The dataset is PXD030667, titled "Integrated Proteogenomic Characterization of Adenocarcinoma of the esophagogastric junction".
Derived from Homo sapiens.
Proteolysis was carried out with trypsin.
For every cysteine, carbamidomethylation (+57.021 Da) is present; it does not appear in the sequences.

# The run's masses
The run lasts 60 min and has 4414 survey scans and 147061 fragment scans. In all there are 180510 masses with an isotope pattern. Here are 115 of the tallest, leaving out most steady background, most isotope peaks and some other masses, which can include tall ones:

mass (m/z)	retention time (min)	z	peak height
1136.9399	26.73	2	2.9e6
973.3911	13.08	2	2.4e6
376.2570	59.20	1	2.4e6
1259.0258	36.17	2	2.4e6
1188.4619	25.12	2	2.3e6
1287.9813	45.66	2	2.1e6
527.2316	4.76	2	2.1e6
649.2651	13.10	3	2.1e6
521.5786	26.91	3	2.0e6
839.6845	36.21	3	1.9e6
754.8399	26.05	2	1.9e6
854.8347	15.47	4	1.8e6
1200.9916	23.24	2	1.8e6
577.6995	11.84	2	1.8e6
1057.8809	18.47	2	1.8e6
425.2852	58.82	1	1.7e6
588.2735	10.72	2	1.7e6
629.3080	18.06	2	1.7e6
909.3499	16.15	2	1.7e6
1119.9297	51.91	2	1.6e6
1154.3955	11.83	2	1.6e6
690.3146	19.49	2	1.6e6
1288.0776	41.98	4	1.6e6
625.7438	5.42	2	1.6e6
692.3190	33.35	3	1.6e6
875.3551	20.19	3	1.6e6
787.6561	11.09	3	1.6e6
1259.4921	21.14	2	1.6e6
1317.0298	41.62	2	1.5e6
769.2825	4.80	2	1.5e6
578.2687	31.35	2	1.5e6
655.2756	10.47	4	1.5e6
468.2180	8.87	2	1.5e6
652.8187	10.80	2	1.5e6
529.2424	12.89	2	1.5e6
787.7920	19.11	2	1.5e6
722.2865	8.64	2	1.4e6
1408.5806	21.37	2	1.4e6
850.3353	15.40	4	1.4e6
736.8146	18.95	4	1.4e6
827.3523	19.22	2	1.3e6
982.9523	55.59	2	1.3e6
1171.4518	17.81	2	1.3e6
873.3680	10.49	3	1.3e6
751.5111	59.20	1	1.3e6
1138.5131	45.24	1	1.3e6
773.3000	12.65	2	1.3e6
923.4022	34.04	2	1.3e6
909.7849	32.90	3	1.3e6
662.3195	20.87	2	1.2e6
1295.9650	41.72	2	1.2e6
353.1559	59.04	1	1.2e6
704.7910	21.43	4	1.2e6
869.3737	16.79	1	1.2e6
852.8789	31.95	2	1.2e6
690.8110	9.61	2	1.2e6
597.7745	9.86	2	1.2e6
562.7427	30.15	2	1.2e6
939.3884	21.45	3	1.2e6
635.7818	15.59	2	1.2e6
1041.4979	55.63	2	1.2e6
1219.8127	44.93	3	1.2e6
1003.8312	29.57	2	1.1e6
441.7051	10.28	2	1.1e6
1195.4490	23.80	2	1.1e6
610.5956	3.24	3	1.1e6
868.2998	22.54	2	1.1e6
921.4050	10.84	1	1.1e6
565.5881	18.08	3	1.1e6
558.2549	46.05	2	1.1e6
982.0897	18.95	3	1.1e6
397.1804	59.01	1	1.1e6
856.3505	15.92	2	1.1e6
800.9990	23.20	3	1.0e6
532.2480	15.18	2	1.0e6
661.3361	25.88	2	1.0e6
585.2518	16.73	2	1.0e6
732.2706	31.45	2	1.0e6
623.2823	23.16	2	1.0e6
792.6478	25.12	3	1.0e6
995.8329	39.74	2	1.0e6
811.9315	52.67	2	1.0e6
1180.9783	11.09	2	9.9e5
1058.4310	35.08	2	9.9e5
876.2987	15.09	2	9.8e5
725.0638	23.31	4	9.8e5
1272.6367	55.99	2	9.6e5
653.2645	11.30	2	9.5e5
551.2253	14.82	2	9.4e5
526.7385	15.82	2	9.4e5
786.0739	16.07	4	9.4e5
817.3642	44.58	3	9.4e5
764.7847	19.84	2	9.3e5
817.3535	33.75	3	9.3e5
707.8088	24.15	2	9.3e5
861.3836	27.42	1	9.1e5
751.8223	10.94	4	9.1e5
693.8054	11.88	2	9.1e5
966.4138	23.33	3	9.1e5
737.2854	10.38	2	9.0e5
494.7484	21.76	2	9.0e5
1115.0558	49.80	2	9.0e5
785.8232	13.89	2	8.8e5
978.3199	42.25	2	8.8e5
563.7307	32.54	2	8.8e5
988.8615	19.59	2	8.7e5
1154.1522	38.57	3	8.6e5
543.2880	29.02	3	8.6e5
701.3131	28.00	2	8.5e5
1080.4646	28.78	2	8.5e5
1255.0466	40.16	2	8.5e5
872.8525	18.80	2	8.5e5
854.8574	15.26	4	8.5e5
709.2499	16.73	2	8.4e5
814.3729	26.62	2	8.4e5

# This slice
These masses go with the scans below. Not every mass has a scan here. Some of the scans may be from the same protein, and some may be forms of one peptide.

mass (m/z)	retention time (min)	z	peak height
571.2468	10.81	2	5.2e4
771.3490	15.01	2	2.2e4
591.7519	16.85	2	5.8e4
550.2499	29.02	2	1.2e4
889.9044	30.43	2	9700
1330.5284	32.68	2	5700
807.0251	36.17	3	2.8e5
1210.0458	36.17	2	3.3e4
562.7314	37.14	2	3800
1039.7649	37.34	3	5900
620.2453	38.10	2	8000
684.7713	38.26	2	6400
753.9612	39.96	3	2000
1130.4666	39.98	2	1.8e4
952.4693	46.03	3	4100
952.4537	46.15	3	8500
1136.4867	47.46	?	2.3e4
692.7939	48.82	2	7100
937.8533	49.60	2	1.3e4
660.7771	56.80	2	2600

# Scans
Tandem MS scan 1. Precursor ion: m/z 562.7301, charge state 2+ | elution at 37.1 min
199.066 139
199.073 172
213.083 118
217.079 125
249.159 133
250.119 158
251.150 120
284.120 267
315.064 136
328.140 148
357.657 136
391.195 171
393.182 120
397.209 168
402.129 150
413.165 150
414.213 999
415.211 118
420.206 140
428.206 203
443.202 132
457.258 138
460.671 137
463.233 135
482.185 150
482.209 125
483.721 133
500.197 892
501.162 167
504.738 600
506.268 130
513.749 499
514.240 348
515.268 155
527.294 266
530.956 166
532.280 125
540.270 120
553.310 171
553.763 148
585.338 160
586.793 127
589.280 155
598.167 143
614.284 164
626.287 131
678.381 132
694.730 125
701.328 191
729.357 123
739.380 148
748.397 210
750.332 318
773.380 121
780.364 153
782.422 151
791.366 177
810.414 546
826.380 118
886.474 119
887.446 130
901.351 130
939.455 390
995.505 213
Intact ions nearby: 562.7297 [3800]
Shortlist:
  IYHLPDAES[Phospho], probability 98%
Source protein: Septin-2 (SEPTIN2, Q15019)
Fragment assignments:
y2-H3PO4 217.079
a2 249.159
y2 315.064
int(LPDA) 397.209
int(PDAE) 413.165
b3 414.213
int(HLPD) 463.233
y5-H3PO4 500.197
precursor-H3PO4^2 513.749
b4 527.294
y5 598.167
b6 739.380
y7-H3PO4 750.332
a7 782.422
b7 810.414
b8 939.455

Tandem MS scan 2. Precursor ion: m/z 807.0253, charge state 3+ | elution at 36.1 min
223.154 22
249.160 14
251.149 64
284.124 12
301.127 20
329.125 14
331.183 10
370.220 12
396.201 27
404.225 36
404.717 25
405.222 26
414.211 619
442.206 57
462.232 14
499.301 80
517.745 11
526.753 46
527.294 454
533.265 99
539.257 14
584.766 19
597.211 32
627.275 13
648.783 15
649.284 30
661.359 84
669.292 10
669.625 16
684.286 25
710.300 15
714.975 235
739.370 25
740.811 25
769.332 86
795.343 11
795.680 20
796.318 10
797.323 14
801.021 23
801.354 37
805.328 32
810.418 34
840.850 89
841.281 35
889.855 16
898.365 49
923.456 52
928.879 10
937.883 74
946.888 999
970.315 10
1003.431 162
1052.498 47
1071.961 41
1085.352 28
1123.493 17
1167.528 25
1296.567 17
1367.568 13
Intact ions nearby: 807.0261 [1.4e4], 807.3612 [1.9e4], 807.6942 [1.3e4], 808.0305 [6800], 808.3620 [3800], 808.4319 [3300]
Compared with scan 1, the neutral mass is about 1294.61 Da heavier. The peaks in common include that scan's b3, b4, b6 and b7.
Shortlist:
  IYHLPDAES[Dehydrated]DEDEDFKEQTR, probability 70%
  IYHLPDAESD[Dehydrated]EDEDFKEQTR, probability 15%
Source protein: Septin-2 (SEPTIN2, Q15019)
Fragment assignments for the first candidate:
int(HL-CO) 223.154
a2 249.160
int(HL) 251.149
int(PDA) 284.124
int(YH) 301.127
y5^2 331.183
b3-H2O 396.201
y3 404.225
y6^2 404.717
y6^2 iso1 405.222
b3 414.211
y7^2 462.232
a4 499.301
y8-H2O^2 517.745
y8^2 526.753
b4 527.294
y4 533.265
int(PDAES[Dehydrated]D) 597.211
y10^2 648.783
y5 661.359
y17^3 669.292
y17^3 iso1 669.625
b12^2 684.286
y18^3 714.975
b6 739.370
y12^2 740.811
y19^3 769.332
y13-H2O^2 796.318
b14-H2O^2 797.323
precursor-H2O^3 801.021
precursor-NH3^3 801.354
y13^2 805.328
b7 810.418
y14^2 840.850
y15-NH3^2 889.855
y15^2 898.365
y7 923.456
y16-H2O^2 937.883
y16^2 946.888
y17^2 1003.431
y8 1052.498
y18^2 1071.961
b10 1123.493
y9 1167.528
y10 1296.567
b12 1367.568

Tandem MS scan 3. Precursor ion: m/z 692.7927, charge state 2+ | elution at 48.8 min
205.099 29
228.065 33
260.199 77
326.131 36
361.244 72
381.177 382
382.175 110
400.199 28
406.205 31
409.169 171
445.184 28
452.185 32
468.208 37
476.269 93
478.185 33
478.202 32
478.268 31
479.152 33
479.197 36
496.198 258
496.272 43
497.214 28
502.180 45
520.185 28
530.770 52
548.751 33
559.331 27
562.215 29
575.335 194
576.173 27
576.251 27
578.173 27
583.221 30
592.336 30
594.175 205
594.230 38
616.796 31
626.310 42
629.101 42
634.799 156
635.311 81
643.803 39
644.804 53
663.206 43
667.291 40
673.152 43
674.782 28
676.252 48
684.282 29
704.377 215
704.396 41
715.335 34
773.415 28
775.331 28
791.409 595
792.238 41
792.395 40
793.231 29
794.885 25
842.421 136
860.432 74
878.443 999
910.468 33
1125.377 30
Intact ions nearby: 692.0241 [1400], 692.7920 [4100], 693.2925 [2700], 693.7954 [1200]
Shortlist:
  [Gln->pyro-Glu]-QDS[Phospho]LSSEVDTLK, probability 99%
Source protein: Golgin subfamily A member 3 (GOLGA3, Q08378)
Fragment assignments:
y2 260.199
y3 361.244
b4-H3PO4 409.169
y4 476.269
b5-H3PO4 496.198
y9^2 496.272
y10-H3PO4^2 530.770
y5 575.335
b5-H2O 576.173
b6-H3PO4 583.221
b5 594.175
precursor-H3PO4^2 643.803
b6-H2O 663.206
precursor-NH3^2 684.282
y6 704.377
y7-H2O 773.415
y7 791.409
b7-H2O 792.238
b7-NH3 793.231
y8-H2O 860.432
y8 878.443
b10 1125.377

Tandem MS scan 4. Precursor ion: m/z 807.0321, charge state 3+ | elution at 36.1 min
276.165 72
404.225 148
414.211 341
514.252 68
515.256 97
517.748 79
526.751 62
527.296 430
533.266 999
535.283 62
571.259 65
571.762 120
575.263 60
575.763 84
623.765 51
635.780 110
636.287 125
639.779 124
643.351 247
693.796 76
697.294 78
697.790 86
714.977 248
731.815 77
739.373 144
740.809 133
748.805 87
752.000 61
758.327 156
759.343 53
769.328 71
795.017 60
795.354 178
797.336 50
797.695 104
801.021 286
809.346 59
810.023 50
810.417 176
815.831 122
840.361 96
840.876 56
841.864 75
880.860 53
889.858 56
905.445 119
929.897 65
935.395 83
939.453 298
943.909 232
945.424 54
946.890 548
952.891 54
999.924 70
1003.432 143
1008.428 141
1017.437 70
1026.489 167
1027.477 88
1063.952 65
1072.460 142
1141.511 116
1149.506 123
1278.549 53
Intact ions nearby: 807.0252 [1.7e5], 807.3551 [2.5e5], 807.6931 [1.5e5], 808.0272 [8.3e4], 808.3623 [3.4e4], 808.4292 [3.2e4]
Shortlist: not identified

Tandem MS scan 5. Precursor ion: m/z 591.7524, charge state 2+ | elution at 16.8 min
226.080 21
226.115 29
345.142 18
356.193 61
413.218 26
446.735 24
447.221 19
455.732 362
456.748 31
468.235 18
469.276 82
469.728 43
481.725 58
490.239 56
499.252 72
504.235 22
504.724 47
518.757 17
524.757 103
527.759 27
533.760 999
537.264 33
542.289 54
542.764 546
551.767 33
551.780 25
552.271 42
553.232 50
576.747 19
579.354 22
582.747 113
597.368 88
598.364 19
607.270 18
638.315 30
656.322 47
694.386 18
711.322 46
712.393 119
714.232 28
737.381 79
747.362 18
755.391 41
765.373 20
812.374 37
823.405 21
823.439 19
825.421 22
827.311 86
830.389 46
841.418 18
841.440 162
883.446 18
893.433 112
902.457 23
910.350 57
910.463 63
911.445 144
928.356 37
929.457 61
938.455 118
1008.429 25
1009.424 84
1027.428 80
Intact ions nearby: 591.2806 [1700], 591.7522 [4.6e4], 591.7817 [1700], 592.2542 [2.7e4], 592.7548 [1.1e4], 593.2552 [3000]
Shortlist:
  SSS[Phospho]EDKITVH, probability 99%
Source protein: Adrenodoxin, mitochondrial (FDX1, P10109)
Fragment assignments:
y3 356.193
y8-H3PO4^2 455.732
y4 469.276
y9-H3PO4^2 499.252
y8^2 504.724
precursor-H3PO4^2 542.764
y5-H2O 579.354
precursor-H2O^2 582.747
y5 597.368
y6-H2O 694.386
y6 712.393
b6 714.232
y7-H2O 823.439
b7 827.311
b8-H3PO4 830.389
y7 841.440
b8-H2O 910.350
y8-H3PO4 910.463
b8 928.356
b9-H3PO4 929.457
y8 1008.429
b9-H2O 1009.424
b9 1027.428

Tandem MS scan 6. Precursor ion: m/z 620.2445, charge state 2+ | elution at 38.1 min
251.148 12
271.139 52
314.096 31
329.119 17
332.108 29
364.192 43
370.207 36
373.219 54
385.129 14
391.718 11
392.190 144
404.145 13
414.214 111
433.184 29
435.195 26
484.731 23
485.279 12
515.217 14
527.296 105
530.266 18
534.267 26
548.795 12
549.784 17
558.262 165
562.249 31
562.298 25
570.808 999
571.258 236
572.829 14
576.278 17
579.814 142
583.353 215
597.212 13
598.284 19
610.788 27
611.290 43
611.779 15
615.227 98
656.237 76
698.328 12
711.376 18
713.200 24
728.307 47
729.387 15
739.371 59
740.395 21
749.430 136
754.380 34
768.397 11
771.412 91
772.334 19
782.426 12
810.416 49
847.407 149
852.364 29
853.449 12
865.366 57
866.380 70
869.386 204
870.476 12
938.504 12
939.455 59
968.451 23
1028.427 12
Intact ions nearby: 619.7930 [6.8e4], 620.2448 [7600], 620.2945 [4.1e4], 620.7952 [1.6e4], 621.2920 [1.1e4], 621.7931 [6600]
Relative to scan 1, the neutral mass is about 115.03 Da heavier. The peaks in common include scan 1's b3, b4, b6, b7 and b8. Moved by the same mass: that scan's y5 to 713.200 (y6 here).
Shortlist:
  IYHLPDAES[Phospho]D, probability 99%
Source protein: Septin-2 (SEPTIN2, Q15019)
Fragment assignments:
y3-H3PO4 332.108
b3 414.214
y8-H3PO4^2 433.184
b4 527.296
precursor-H3PO4^2 571.258
y6-H3PO4 615.227
a6 711.376
y6 713.200
y7-H3PO4 728.307
b6 739.371
b7 810.416
y8-H3PO4 865.366
b8 939.455
y9-H3PO4 1028.427

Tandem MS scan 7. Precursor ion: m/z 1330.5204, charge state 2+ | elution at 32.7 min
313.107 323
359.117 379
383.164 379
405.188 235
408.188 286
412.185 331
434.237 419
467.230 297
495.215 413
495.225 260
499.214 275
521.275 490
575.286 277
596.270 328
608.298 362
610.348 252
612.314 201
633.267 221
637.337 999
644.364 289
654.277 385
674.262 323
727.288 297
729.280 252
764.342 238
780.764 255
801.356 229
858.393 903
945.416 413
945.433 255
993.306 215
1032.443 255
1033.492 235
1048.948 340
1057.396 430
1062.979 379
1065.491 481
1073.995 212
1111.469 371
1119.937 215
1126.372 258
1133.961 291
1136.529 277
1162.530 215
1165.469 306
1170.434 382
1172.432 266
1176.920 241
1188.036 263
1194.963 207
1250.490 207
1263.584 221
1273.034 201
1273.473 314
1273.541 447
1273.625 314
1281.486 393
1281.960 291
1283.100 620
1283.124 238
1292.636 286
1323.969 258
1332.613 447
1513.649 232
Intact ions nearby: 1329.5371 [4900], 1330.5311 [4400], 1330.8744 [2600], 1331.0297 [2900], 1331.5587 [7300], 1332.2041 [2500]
Shortlist:
  SLAGDSVSEVDGNDS[Phospho]DSSSYSSASTR, probability 30%
  S[Phospho]LAGDSVSEVDGNDSDSSSYSSASTR, probability 20%
  SLAGDSVSEVDGNDSDS[Phospho]SSYSSASTR, probability 10%
  SLAGDS[Phospho]VSEVDGNDSDSSSYSSASTR, probability 5%
  another sequence or form, probability 35%
Source protein: Golgin subfamily A member 3 (GOLGA3, Q08378), if the peptide is right
Fragment assignments for the first candidate:
y4 434.237
y5 521.275
y6 608.298
y8 858.393
y9 945.433
y10 1032.443
y23^2 1194.963

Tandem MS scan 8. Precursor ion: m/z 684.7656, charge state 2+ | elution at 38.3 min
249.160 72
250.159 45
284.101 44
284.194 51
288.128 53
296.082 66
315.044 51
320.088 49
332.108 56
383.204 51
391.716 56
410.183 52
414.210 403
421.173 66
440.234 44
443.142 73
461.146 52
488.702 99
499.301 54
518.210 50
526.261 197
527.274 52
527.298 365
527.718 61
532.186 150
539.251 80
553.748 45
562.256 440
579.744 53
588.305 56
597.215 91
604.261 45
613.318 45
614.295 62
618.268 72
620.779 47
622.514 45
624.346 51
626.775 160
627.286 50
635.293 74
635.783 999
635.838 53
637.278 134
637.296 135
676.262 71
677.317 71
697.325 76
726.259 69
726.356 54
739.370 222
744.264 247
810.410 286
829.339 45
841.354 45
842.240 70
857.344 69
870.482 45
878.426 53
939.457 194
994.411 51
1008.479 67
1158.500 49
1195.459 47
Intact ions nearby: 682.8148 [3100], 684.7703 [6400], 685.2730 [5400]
Against scan 6, the neutral mass is about 129.04 Da heavier. The peaks in common include scan 6's b3, b4, b6, b7 and b8. Shifted by that mass: scan 6's y6 to 842.240 (y7 here).
Shortlist:
  IYHLPDAES[Phospho]DE, probability 99%
Source protein: Septin-2 (SEPTIN2, Q15019)
Fragment assignments:
a2 249.160
y3-H3PO4 332.108
b3 414.210
y4-H3PO4 461.146
a4 499.301
b4 527.298
y5-H3PO4 532.186
b10-H3PO4^2 562.256
b5 624.346
precursor-H3PO4^2 635.783
precursor-NH3^2 676.262
b6 739.370
y7-H3PO4 744.264
b7 810.410
y7 842.240
y8-H3PO4 857.344
b8 939.457
y9-H3PO4 994.411
b9-H3PO4 1008.479

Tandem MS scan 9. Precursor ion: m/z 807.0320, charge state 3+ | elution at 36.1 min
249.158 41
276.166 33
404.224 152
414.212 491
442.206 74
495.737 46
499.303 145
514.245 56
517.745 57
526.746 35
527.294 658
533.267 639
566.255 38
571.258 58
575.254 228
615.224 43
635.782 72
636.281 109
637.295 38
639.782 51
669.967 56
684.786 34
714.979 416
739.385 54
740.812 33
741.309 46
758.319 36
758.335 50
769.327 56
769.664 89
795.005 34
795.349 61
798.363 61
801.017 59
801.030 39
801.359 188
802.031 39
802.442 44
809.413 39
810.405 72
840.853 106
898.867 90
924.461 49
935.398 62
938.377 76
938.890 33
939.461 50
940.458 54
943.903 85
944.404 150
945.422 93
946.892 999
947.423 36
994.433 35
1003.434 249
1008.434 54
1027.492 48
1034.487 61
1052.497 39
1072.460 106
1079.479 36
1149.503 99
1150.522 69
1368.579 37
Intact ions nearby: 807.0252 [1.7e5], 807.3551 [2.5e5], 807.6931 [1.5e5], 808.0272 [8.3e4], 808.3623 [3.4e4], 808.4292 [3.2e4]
Shortlist: no reliable match

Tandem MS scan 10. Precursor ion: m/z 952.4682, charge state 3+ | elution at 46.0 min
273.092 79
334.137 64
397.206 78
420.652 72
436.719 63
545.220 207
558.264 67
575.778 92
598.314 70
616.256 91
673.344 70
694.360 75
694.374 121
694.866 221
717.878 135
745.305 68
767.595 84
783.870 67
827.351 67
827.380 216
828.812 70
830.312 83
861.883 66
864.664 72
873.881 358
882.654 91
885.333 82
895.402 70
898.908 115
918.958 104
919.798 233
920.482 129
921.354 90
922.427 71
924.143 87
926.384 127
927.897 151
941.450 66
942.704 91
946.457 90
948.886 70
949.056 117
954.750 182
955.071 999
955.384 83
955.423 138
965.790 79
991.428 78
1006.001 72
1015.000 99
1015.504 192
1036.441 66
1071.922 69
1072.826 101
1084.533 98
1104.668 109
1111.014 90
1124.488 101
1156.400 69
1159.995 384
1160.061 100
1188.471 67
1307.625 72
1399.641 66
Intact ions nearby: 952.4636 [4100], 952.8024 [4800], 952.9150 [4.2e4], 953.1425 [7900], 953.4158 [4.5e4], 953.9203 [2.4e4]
Shortlist:
  S[Phospho]HSGPSSLPEAPLKPPGPLVPPDQQDK, probability 45%
  T[Phospho]TPPTQKPPSPPMSGKGTLGRHSPYR, probability 15%
  SHSGPSS[Phospho]LPEAPLKPPGPLVPPDQQDK, probability 5%
  another sequence or form, probability 35%
Source protein: Golgin subfamily A member 3 (GOLGA3, Q08378), if the peptide is right
Fragment assignments for the first candidate:
y5-NH3 616.256
y13^2 694.360
y7 827.380
precursor-H3PO4^3 919.798
precursor-H2O^3 946.457
b20-H2O^2 1006.001
b20^2 1015.000
b20^2 iso1 1015.504

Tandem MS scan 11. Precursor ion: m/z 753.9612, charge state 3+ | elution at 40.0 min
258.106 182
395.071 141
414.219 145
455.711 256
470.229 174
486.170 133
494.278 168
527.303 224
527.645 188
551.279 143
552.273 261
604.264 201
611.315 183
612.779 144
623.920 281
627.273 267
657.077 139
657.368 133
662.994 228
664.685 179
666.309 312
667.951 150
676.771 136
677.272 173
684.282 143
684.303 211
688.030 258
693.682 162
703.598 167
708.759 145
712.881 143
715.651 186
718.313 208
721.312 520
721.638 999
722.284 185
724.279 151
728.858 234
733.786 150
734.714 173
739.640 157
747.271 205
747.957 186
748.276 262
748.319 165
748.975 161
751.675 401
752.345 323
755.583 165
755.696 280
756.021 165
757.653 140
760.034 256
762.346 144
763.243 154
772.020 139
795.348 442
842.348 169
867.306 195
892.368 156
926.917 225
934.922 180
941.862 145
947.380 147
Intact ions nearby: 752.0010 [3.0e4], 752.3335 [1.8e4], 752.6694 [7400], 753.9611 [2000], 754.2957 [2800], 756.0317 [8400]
Shortlist:
  IYHLPDAES[Phospho]DEDEDFKEQ, probability 80%
  another sequence or form, probability 20%
Source protein: Septin-2 (SEPTIN2, Q15019), if the peptide is right
Fragment assignments:
y2-H2O 258.106
b3 414.219
b8^2 470.229
b4 527.303
y4 551.279
y5 666.309
y11-H3PO4^2 676.771
y11-H3PO4^2 iso1 677.272
b12-H3PO4^2 684.282
precursor-H3PO4^3 721.312
b12-H2O^2 724.279
precursor-H2O^3 747.957
y6 795.348
y14^2 867.306
y7-H2O 892.368

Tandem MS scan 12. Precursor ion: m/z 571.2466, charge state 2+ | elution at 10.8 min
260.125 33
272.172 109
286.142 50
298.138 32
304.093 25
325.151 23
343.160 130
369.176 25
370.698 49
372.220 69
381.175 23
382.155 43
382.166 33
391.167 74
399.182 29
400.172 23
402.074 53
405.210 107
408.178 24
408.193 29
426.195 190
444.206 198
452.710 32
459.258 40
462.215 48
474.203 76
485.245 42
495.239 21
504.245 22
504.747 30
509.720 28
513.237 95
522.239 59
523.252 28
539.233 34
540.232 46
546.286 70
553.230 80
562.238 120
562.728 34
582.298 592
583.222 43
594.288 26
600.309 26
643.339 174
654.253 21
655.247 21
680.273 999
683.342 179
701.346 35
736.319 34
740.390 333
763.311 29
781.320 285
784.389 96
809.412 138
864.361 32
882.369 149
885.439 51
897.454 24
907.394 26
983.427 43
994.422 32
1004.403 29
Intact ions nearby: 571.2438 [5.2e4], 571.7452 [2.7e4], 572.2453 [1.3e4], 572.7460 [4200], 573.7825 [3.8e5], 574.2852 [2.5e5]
Shortlist:
  SATTTPSGS[Phospho]PR, probability 98%
Source protein: AP2-associated protein kinase 1 (AAK1, Q2M2I8)
Fragment assignments:
b3 260.125
y2 272.172
int(TPS) 286.142
b4-H2O 343.160
y7-H2O^2 382.155
y7^2 391.167
b5-H2O 444.206
b5 462.215
y5-H3PO4 485.245
precursor-H2O^2 562.238
precursor-NH3^2 562.728
y6-H3PO4 582.298
y5 583.222
y6 680.273
y7-H3PO4 683.342
y7-H2O 763.311
y7 781.320
y8-H3PO4 784.389
y8-H2O 864.361
y8 882.369
y9-H3PO4 885.439
y9 983.427

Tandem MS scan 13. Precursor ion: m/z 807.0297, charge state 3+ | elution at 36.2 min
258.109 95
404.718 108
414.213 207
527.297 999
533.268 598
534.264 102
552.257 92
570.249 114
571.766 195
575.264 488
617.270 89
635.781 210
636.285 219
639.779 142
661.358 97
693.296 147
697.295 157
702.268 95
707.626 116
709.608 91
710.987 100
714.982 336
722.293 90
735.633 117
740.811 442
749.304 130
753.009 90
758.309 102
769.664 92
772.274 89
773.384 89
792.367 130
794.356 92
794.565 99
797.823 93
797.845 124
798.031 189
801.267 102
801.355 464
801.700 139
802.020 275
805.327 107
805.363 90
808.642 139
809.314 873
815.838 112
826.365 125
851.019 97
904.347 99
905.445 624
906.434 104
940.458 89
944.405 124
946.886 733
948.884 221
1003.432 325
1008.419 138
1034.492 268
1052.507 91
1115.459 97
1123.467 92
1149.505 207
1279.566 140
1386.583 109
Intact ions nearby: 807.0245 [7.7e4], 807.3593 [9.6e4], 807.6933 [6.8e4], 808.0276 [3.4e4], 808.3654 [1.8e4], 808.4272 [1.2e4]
Shortlist:
  IYHLPDAESDEDED[Dehydrated]FKEQTR, probability 85%
  another sequence or form, probability 15%
Source protein: Septin-2 (SEPTIN2, Q15019)
Fragment assignments:
int(EQ) 258.109
y6^2 404.718
b3 414.213
b4 527.297
y4 533.268
y9^2 575.264
b11^2 635.781
b11^2 iso1 636.285
y10^2 639.779
y5 661.358
b12^2 693.296
y11^2 697.295
y12^2 740.811
precursor-NH3^3 801.355
y13^2 805.327
y7 905.445
y16^2 946.886
y17^2 1003.432
b17^2 1008.419
y8 1034.492
y9 1149.505

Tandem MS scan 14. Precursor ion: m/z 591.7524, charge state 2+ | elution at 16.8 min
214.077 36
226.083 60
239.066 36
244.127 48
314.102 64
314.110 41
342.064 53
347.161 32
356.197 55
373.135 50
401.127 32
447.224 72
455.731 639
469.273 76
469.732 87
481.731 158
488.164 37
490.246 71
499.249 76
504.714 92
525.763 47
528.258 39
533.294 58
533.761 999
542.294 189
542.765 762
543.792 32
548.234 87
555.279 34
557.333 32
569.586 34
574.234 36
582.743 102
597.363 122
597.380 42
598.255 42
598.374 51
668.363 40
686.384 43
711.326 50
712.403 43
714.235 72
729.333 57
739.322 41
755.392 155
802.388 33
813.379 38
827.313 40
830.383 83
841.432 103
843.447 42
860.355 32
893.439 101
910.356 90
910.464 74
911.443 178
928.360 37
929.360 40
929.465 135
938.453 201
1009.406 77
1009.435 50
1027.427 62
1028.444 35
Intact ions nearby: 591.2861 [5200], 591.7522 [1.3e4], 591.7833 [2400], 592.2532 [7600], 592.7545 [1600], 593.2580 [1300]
Same precursor as scan 5 and at about the same time. The peaks in common include that scan's b8, b9, y3, y4, y5, y6, y7 and y8^2.
Shortlist:
  SSS[Phospho]EDKITVH, probability 98%
Source protein: Adrenodoxin, mitochondrial (FDX1, P10109)
Fragment assignments:
int(DK) 244.127
b3 342.064
y3 356.197
b4-H3PO4 373.135
y8-H3PO4^2 455.731
y4 469.273
b5-H3PO4 488.164
y9-H3PO4^2 499.249
y8^2 504.714
precursor-H3PO4^2 542.765
y9^2 548.234
precursor-H2O^2 582.743
y5 597.380
y6 712.403
b6 714.235
b7-H3PO4 729.333
b7 827.313
b8-H3PO4 830.383
y7 841.432
b8-H2O 910.356
y8-H3PO4 910.464
b8 928.360
b8 iso1 929.360
b9-H3PO4 929.465
b9-H2O 1009.435
b9 1027.427

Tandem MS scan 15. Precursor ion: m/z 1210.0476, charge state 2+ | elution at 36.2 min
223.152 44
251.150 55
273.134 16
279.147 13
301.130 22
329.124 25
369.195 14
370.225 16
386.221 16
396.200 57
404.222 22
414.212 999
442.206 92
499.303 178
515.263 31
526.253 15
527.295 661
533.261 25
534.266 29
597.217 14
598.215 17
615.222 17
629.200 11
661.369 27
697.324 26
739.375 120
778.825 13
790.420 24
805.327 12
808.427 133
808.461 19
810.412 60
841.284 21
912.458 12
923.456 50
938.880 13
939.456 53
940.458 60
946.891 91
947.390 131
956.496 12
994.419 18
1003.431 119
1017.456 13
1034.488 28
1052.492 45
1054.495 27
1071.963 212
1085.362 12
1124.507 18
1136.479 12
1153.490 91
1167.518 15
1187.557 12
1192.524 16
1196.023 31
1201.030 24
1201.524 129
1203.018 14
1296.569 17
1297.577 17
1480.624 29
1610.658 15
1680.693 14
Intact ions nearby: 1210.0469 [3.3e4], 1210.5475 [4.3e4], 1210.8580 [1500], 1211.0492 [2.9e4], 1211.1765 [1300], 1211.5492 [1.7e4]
The same neutral mass as scan 13, in a different charge state and at about the same time. A modification may sit on another residue here, which would move the fragments between the two sites. Shared peaks include scan 13's b3, b4, y4, y5, y13^2, y16^2 and y17^2.
Shortlist:
  IYHLPDAES[Dehydrated]DEDEDFKEQTR, probability 70%
  IYHLPDAESD[Dehydrated]EDEDFKEQTR, probability 15%
Source protein: Septin-2 (SEPTIN2, Q15019)
Fragment assignments for the first candidate:
int(HL) 251.150
int(YH-CO) 273.134
int(YH) 301.130
a3 386.221
b3-H2O 396.200
y3 404.222
b3 414.212
a4 499.303
b4 527.295
y4 533.261
int(PDAES[Dehydrated]D) 597.217
y5 661.369
b6 739.375
y6-H2O 790.420
y13^2 805.327
y6 808.427
b7 810.412
y7 923.456
b8 939.456
b8 iso1 940.458
y16^2 946.891
y16^2 iso1 947.390
y17-H2O^2 994.419
y17^2 1003.431
y8-H2O 1034.488
y8 1052.492
y18^2 1071.963
y19^2 1153.490
y9 1167.518
precursor-H2O^2 1201.030
precursor-NH3^2 1201.524
y10 1296.569
y10 iso1 1297.577
y12 1480.624
y14 1680.693

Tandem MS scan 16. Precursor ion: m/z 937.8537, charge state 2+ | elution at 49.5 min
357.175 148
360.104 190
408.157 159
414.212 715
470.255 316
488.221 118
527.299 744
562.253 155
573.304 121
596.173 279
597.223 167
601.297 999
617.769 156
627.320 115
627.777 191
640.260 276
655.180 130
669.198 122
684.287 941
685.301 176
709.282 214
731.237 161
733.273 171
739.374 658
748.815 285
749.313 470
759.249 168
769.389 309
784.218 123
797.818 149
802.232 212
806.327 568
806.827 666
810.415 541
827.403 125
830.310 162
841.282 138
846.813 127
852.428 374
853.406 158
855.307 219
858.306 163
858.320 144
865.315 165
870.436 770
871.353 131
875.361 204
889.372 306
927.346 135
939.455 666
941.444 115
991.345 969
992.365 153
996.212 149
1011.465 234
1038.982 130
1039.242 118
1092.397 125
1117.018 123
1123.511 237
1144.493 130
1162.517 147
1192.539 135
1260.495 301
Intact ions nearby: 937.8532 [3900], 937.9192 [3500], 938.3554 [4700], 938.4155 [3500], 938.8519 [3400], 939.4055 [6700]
Compared with scan 8, this peptide measures about 506.18 Da heavier. The peaks in common include scan 8's b3, b4, b6, b7 and b8.
Shortlist:
  IYHLPDAES[Phospho]DEDEDF, probability 99%
Source protein: Septin-2 (SEPTIN2, Q15019)
Fragment assignments:
int(DED) 360.104
b3 414.212
b4 527.299
b10-H3PO4^2 562.253
b12-H3PO4^2 684.287
b12^2 733.273
b6 739.374
b13-H3PO4^2 748.815
b13-H3PO4^2 iso1 749.313
b14-H3PO4^2 806.327
b14-H3PO4^2 iso1 806.827
b7 810.415
b14^2 855.307
b8 939.455
b10-H3PO4 1123.511

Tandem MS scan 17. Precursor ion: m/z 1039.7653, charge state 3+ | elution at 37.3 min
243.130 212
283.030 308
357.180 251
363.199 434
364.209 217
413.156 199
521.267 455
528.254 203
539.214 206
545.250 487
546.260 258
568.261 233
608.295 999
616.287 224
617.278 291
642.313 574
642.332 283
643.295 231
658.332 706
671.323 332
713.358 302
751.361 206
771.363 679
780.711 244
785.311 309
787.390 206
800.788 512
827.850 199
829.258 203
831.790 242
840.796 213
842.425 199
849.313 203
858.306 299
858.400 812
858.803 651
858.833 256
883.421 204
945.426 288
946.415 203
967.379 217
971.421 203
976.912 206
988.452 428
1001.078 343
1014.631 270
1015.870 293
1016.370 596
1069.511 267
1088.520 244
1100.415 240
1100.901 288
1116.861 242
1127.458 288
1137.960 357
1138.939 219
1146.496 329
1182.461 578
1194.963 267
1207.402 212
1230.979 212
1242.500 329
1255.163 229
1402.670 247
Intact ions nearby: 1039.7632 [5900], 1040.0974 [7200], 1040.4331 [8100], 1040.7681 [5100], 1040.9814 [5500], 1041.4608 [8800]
Shortlist:
  LENTSLAGDSVSEVDGNDS[Phospho]DSSSYSSASTR, probability 65%
  LENTSLAGDSVSEVDGNDSDS[Phospho]SSYSSASTR, probability 30%
Source protein: Golgin subfamily A member 3 (GOLGA3, Q08378)
Fragment assignments for the first candidate:
b2 243.130
int(DS[Phospho]) 283.030
b3 357.180
y3 363.199
y5 521.267
b5 545.250
y6 608.295
b6 658.332
y7 771.363
y15^2 800.788
y16-H2O^2 849.313
y16^2 858.306
y8 858.400
b9-H2O 883.421
y9 945.426
b10-NH3 971.421
b10 988.452
y19^2 1015.870
y19^2 iso1 1016.370
b11-H2O 1069.511
y21-NH3^2 1100.415
y23^2 1194.963
b14 1402.670

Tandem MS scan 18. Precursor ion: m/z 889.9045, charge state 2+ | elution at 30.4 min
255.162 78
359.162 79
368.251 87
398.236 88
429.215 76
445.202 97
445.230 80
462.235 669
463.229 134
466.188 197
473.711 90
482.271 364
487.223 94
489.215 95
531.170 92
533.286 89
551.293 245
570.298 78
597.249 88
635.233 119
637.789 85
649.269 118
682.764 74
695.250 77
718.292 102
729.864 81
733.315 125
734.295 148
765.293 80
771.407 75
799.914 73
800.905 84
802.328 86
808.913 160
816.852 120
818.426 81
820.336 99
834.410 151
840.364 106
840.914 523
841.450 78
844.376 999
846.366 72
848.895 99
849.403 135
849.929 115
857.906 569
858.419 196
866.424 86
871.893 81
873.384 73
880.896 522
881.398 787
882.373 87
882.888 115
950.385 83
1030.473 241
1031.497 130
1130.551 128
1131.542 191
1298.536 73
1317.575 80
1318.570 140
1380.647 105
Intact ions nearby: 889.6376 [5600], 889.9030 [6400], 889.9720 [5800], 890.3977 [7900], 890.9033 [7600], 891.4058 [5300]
Shortlist:
  RPLDS[Phospho]PEAEELPAM[Oxidation]K, probability 90%
Source protein: Transcription initiation factor TFIID subunit 3 (TAF3, Q5VWG9)
Fragment assignments:
y4-CH4SO 398.236
int(LPAM[Oxidation]) 429.215
y4 462.235
b8^2 473.711
b4 482.271
b5-H3PO4 551.293
b5 649.269
b14^2 816.852
precursor-H3PO4^2 840.914
precursor-CH4SO^2 857.906
precursor-H2O^2 880.896
precursor-NH3^2 881.398
y10 1130.551
b11 1317.575

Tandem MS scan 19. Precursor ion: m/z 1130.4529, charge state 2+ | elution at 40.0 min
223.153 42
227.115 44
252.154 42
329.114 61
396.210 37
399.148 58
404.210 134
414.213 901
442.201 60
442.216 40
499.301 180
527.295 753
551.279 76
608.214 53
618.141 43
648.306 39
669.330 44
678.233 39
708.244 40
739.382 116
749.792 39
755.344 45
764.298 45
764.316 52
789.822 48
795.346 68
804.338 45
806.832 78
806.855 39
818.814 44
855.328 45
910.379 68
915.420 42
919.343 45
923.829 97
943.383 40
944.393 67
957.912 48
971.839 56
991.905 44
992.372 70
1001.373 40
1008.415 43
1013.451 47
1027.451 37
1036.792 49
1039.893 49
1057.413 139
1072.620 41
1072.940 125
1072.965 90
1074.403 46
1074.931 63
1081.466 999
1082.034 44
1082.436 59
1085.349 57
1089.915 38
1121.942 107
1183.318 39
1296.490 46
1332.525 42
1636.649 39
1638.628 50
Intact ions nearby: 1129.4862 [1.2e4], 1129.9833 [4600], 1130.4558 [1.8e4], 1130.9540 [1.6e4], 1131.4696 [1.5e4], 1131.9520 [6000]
Relative to scan 16, this peptide measures about 385.20 Da heavier. Recurring here: that scan's b3, b4 and b6.
Shortlist:
  IYHLPDAES[Phospho]DEDEDFKEQ, probability 99%
Source protein: Septin-2 (SEPTIN2, Q15019)
Fragment assignments:
b3-H2O 396.210
y3 404.210
b3 414.213
a4 499.301
b4 527.295
y4 551.279
y5-H2O 648.306
b6 739.382
y6 795.346
b14^2 855.328
y7 910.379
y15^2 923.829
y16-H3PO4^2 943.383
y16^2 992.372
b17-H3PO4^2 1008.415
b17^2 1057.413
precursor-H3PO4^2 1081.466
precursor-NH3^2 1121.942
b11-H2O 1332.525

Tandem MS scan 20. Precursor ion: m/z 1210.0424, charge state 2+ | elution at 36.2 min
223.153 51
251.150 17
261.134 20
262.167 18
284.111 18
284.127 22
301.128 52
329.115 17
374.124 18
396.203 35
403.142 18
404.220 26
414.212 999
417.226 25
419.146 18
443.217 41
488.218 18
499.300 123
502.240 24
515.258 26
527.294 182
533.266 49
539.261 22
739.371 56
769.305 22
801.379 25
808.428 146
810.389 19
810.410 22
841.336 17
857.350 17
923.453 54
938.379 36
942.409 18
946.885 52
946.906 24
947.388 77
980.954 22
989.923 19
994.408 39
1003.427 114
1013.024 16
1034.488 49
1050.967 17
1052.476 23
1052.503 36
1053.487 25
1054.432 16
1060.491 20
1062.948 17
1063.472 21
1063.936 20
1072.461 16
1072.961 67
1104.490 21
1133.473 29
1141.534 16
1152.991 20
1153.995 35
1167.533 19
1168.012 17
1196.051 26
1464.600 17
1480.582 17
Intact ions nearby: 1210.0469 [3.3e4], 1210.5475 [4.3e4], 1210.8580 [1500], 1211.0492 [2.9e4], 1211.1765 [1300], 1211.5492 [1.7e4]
Same neutral mass as scan 13, at another charge and at about the same time. A modification may sit on another residue here, which would move the fragments between the two sites. Shared peaks include that scan's b3, b4, y4, y16^2 and y17^2.
Shortlist:
  IYHLPDAES[Dehydrated]DEDEDFKEQTR, probability 55%
  IYHLPDAESD[Dehydrated]EDEDFKEQTR, probability 15%
  IYHLPDAESDE[Dehydrated]DEDFKEQTR, probability 5%
  IYHLPDAE[Dehydrated]SDEDEDFKEQTR, probability 5%
  another sequence or form, probability 20%
Source protein: Septin-2 (SEPTIN2, Q15019)
Fragment assignments for the first candidate:
int(HL-CO) 223.153
int(HL) 251.150
int(YH) 301.128
b3-H2O 396.203
y3 404.220
b3 414.212
a4 499.300
y4-H2O 515.258
b4 527.294
y4 533.266
b6 739.371
y6 808.428
b7 810.410
y7 923.453
y16-NH3^2 938.379
y16^2 946.885
y16^2 iso1 947.388
y17-H2O^2 994.408
y17^2 1003.427
y8-H2O 1034.488
y8 1052.503
y18-H2O^2 1062.948
b18-NH3^2 1063.936
b18^2 1072.461
y9 1167.533

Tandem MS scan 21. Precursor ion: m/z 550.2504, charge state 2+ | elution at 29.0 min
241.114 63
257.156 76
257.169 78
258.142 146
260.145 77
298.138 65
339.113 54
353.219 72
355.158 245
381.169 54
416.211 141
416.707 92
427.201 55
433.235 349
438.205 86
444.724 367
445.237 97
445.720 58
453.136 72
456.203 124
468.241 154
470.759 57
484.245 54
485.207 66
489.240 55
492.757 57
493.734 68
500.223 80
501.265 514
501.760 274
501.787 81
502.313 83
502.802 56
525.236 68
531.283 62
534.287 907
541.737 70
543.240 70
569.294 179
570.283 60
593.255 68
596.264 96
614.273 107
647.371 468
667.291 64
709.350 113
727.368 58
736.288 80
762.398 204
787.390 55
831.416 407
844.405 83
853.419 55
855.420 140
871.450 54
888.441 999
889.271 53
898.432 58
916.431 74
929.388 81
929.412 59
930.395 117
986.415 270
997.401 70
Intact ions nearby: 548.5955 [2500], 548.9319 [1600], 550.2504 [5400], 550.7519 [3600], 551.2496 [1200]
Shortlist:
  LGS[Phospho]DLTSAQK, probability 99%
Source protein: Golgin subfamily A member 3 (GOLGA3, Q08378)
Fragment assignments:
y2-NH3 258.142
b4-H3PO4 355.158
y4-NH3 416.211
y4 433.235
y9-H3PO4^2 444.724
b4 453.136
b5-H3PO4 468.241
precursor-H3PO4^2 501.265
y5 534.287
precursor-NH3^2 541.737
b6-H3PO4 569.294
y6 647.371
b8-H3PO4 727.368
b7-H2O 736.288
y7 762.398
y8-H3PO4 831.416
b9-H3PO4 855.420
y9-H3PO4 888.441
y8 929.388
y9 986.415

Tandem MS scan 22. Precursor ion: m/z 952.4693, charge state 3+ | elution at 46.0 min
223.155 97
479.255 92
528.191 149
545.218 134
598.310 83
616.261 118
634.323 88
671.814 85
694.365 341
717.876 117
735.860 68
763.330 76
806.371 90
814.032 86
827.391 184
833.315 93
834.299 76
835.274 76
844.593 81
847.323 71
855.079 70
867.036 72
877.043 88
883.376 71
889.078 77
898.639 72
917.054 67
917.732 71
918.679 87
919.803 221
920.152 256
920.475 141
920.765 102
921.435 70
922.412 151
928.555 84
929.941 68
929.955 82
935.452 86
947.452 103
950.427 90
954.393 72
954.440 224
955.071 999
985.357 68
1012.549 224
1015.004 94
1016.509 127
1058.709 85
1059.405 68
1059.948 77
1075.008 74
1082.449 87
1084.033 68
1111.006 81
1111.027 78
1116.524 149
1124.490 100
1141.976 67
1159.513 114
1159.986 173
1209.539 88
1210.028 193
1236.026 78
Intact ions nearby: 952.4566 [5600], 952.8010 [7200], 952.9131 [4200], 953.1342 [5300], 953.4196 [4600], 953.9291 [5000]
Shortlist:
  S[Phospho]HSGPSSLPEAPLKPPGPLVPPDQQDK, probability 55%
  another sequence or form, probability 45%
Source protein: Golgin subfamily A member 3 (GOLGA3, Q08378), if the peptide is right
Fragment assignments:
y5-NH3 616.261
y13^2 694.365
y7 827.391
b8 833.315
precursor-H3PO4^3 919.803
b20^2 1015.004
b10 1059.405

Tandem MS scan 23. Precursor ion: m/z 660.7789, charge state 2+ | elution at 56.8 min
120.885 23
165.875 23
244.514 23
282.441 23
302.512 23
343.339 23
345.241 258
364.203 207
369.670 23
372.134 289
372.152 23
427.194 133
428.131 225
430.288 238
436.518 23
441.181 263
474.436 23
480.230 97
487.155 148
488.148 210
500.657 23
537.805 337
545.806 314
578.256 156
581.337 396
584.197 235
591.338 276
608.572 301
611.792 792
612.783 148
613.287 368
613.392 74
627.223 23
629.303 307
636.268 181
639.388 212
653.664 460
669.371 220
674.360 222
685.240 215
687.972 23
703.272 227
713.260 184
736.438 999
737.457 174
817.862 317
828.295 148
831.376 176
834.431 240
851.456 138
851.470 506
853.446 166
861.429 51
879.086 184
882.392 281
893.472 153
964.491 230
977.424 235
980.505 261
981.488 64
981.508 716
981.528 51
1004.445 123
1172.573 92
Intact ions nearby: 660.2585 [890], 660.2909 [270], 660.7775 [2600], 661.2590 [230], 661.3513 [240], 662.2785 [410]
Shortlist:
  [Acetyl]-S[Phospho]MEDPFFVVK, probability 60%
  another sequence or form, probability 40%
Source protein: Syntaxin-6 (STX6, O43752), if the peptide is right
Fragment assignments:
b4-H3PO4 487.155
b5-H3PO4 584.197
precursor-H3PO4^2 611.792
y5 639.388
y6 736.438
y7-NH3 834.431
y7 851.470
b8-H3PO4 977.424
y8 980.505

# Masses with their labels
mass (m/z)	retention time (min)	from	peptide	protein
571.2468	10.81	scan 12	SATTTPSGS[Phospho]PR	AAK1
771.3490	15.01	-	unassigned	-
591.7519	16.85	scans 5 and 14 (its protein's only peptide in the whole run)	SSS[Phospho]EDKITVH	FDX1 (rests on one peptide)
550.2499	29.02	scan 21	LGS[Phospho]DLTSAQK	GOLGA3
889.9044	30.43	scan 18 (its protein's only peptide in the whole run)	RPLDS[Phospho]PEAEELPAM[Oxidation]K	TAF3 (rests on one peptide)
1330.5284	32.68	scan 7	SLAGDSVSEVDGNDS[Phospho]DSSSYSSASTR (only a guess)	GOLGA3, if the peptide is right
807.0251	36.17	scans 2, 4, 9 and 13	IYHLPDAESDEDED[Dehydrated]FKEQTR	SEPTIN2
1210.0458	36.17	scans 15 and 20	IYHLPDAES[Dehydrated]DEDEDFKEQTR (site uncertain)	SEPTIN2
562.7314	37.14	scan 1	IYHLPDAES[Phospho]	SEPTIN2
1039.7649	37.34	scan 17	LENTSLAGDSVSEVDGNDS[Phospho]DSSSYSSASTR (site uncertain)	GOLGA3
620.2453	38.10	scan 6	IYHLPDAES[Phospho]D	SEPTIN2
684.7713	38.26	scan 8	IYHLPDAES[Phospho]DE	SEPTIN2
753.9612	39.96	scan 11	IYHLPDAES[Phospho]DEDEDFKEQ (uncertain)	SEPTIN2, if the peptide is right
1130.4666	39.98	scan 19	IYHLPDAES[Phospho]DEDEDFKEQ	SEPTIN2
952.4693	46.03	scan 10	S[Phospho]HSGPSSLPEAPLKPPGPLVPPDQQDK (only a guess)	GOLGA3, if the peptide is right
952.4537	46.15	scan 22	S[Phospho]HSGPSSLPEAPLKPPGPLVPPDQQDK (uncertain)	GOLGA3, if the peptide is right
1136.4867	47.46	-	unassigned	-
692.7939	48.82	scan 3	[Gln->pyro-Glu]-QDS[Phospho]LSSEVDTLK	GOLGA3
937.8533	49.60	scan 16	IYHLPDAES[Phospho]DEDEDF	SEPTIN2
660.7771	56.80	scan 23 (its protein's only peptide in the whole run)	[Acetyl]-S[Phospho]MEDPFFVVK (uncertain)	STX6, if the peptide is right (rests on one peptide)

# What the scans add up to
- Scans 1, 2, 6, 8, 13, 15, 16, 19 and 20: 6 peptides of Septin-2 (SEPTIN2, Q15019). These scans cover residues 210-229 of its 361 residues. Scan 11 may belong here too.
- Scans 3, 17 and 21: 3 peptides of Golgin subfamily A member 3 (GOLGA3, Q08378). These scans cover residues 297-326, 463-474 and 981-990 of its 1498 residues. Scans 7, 10 and 22 may belong here too.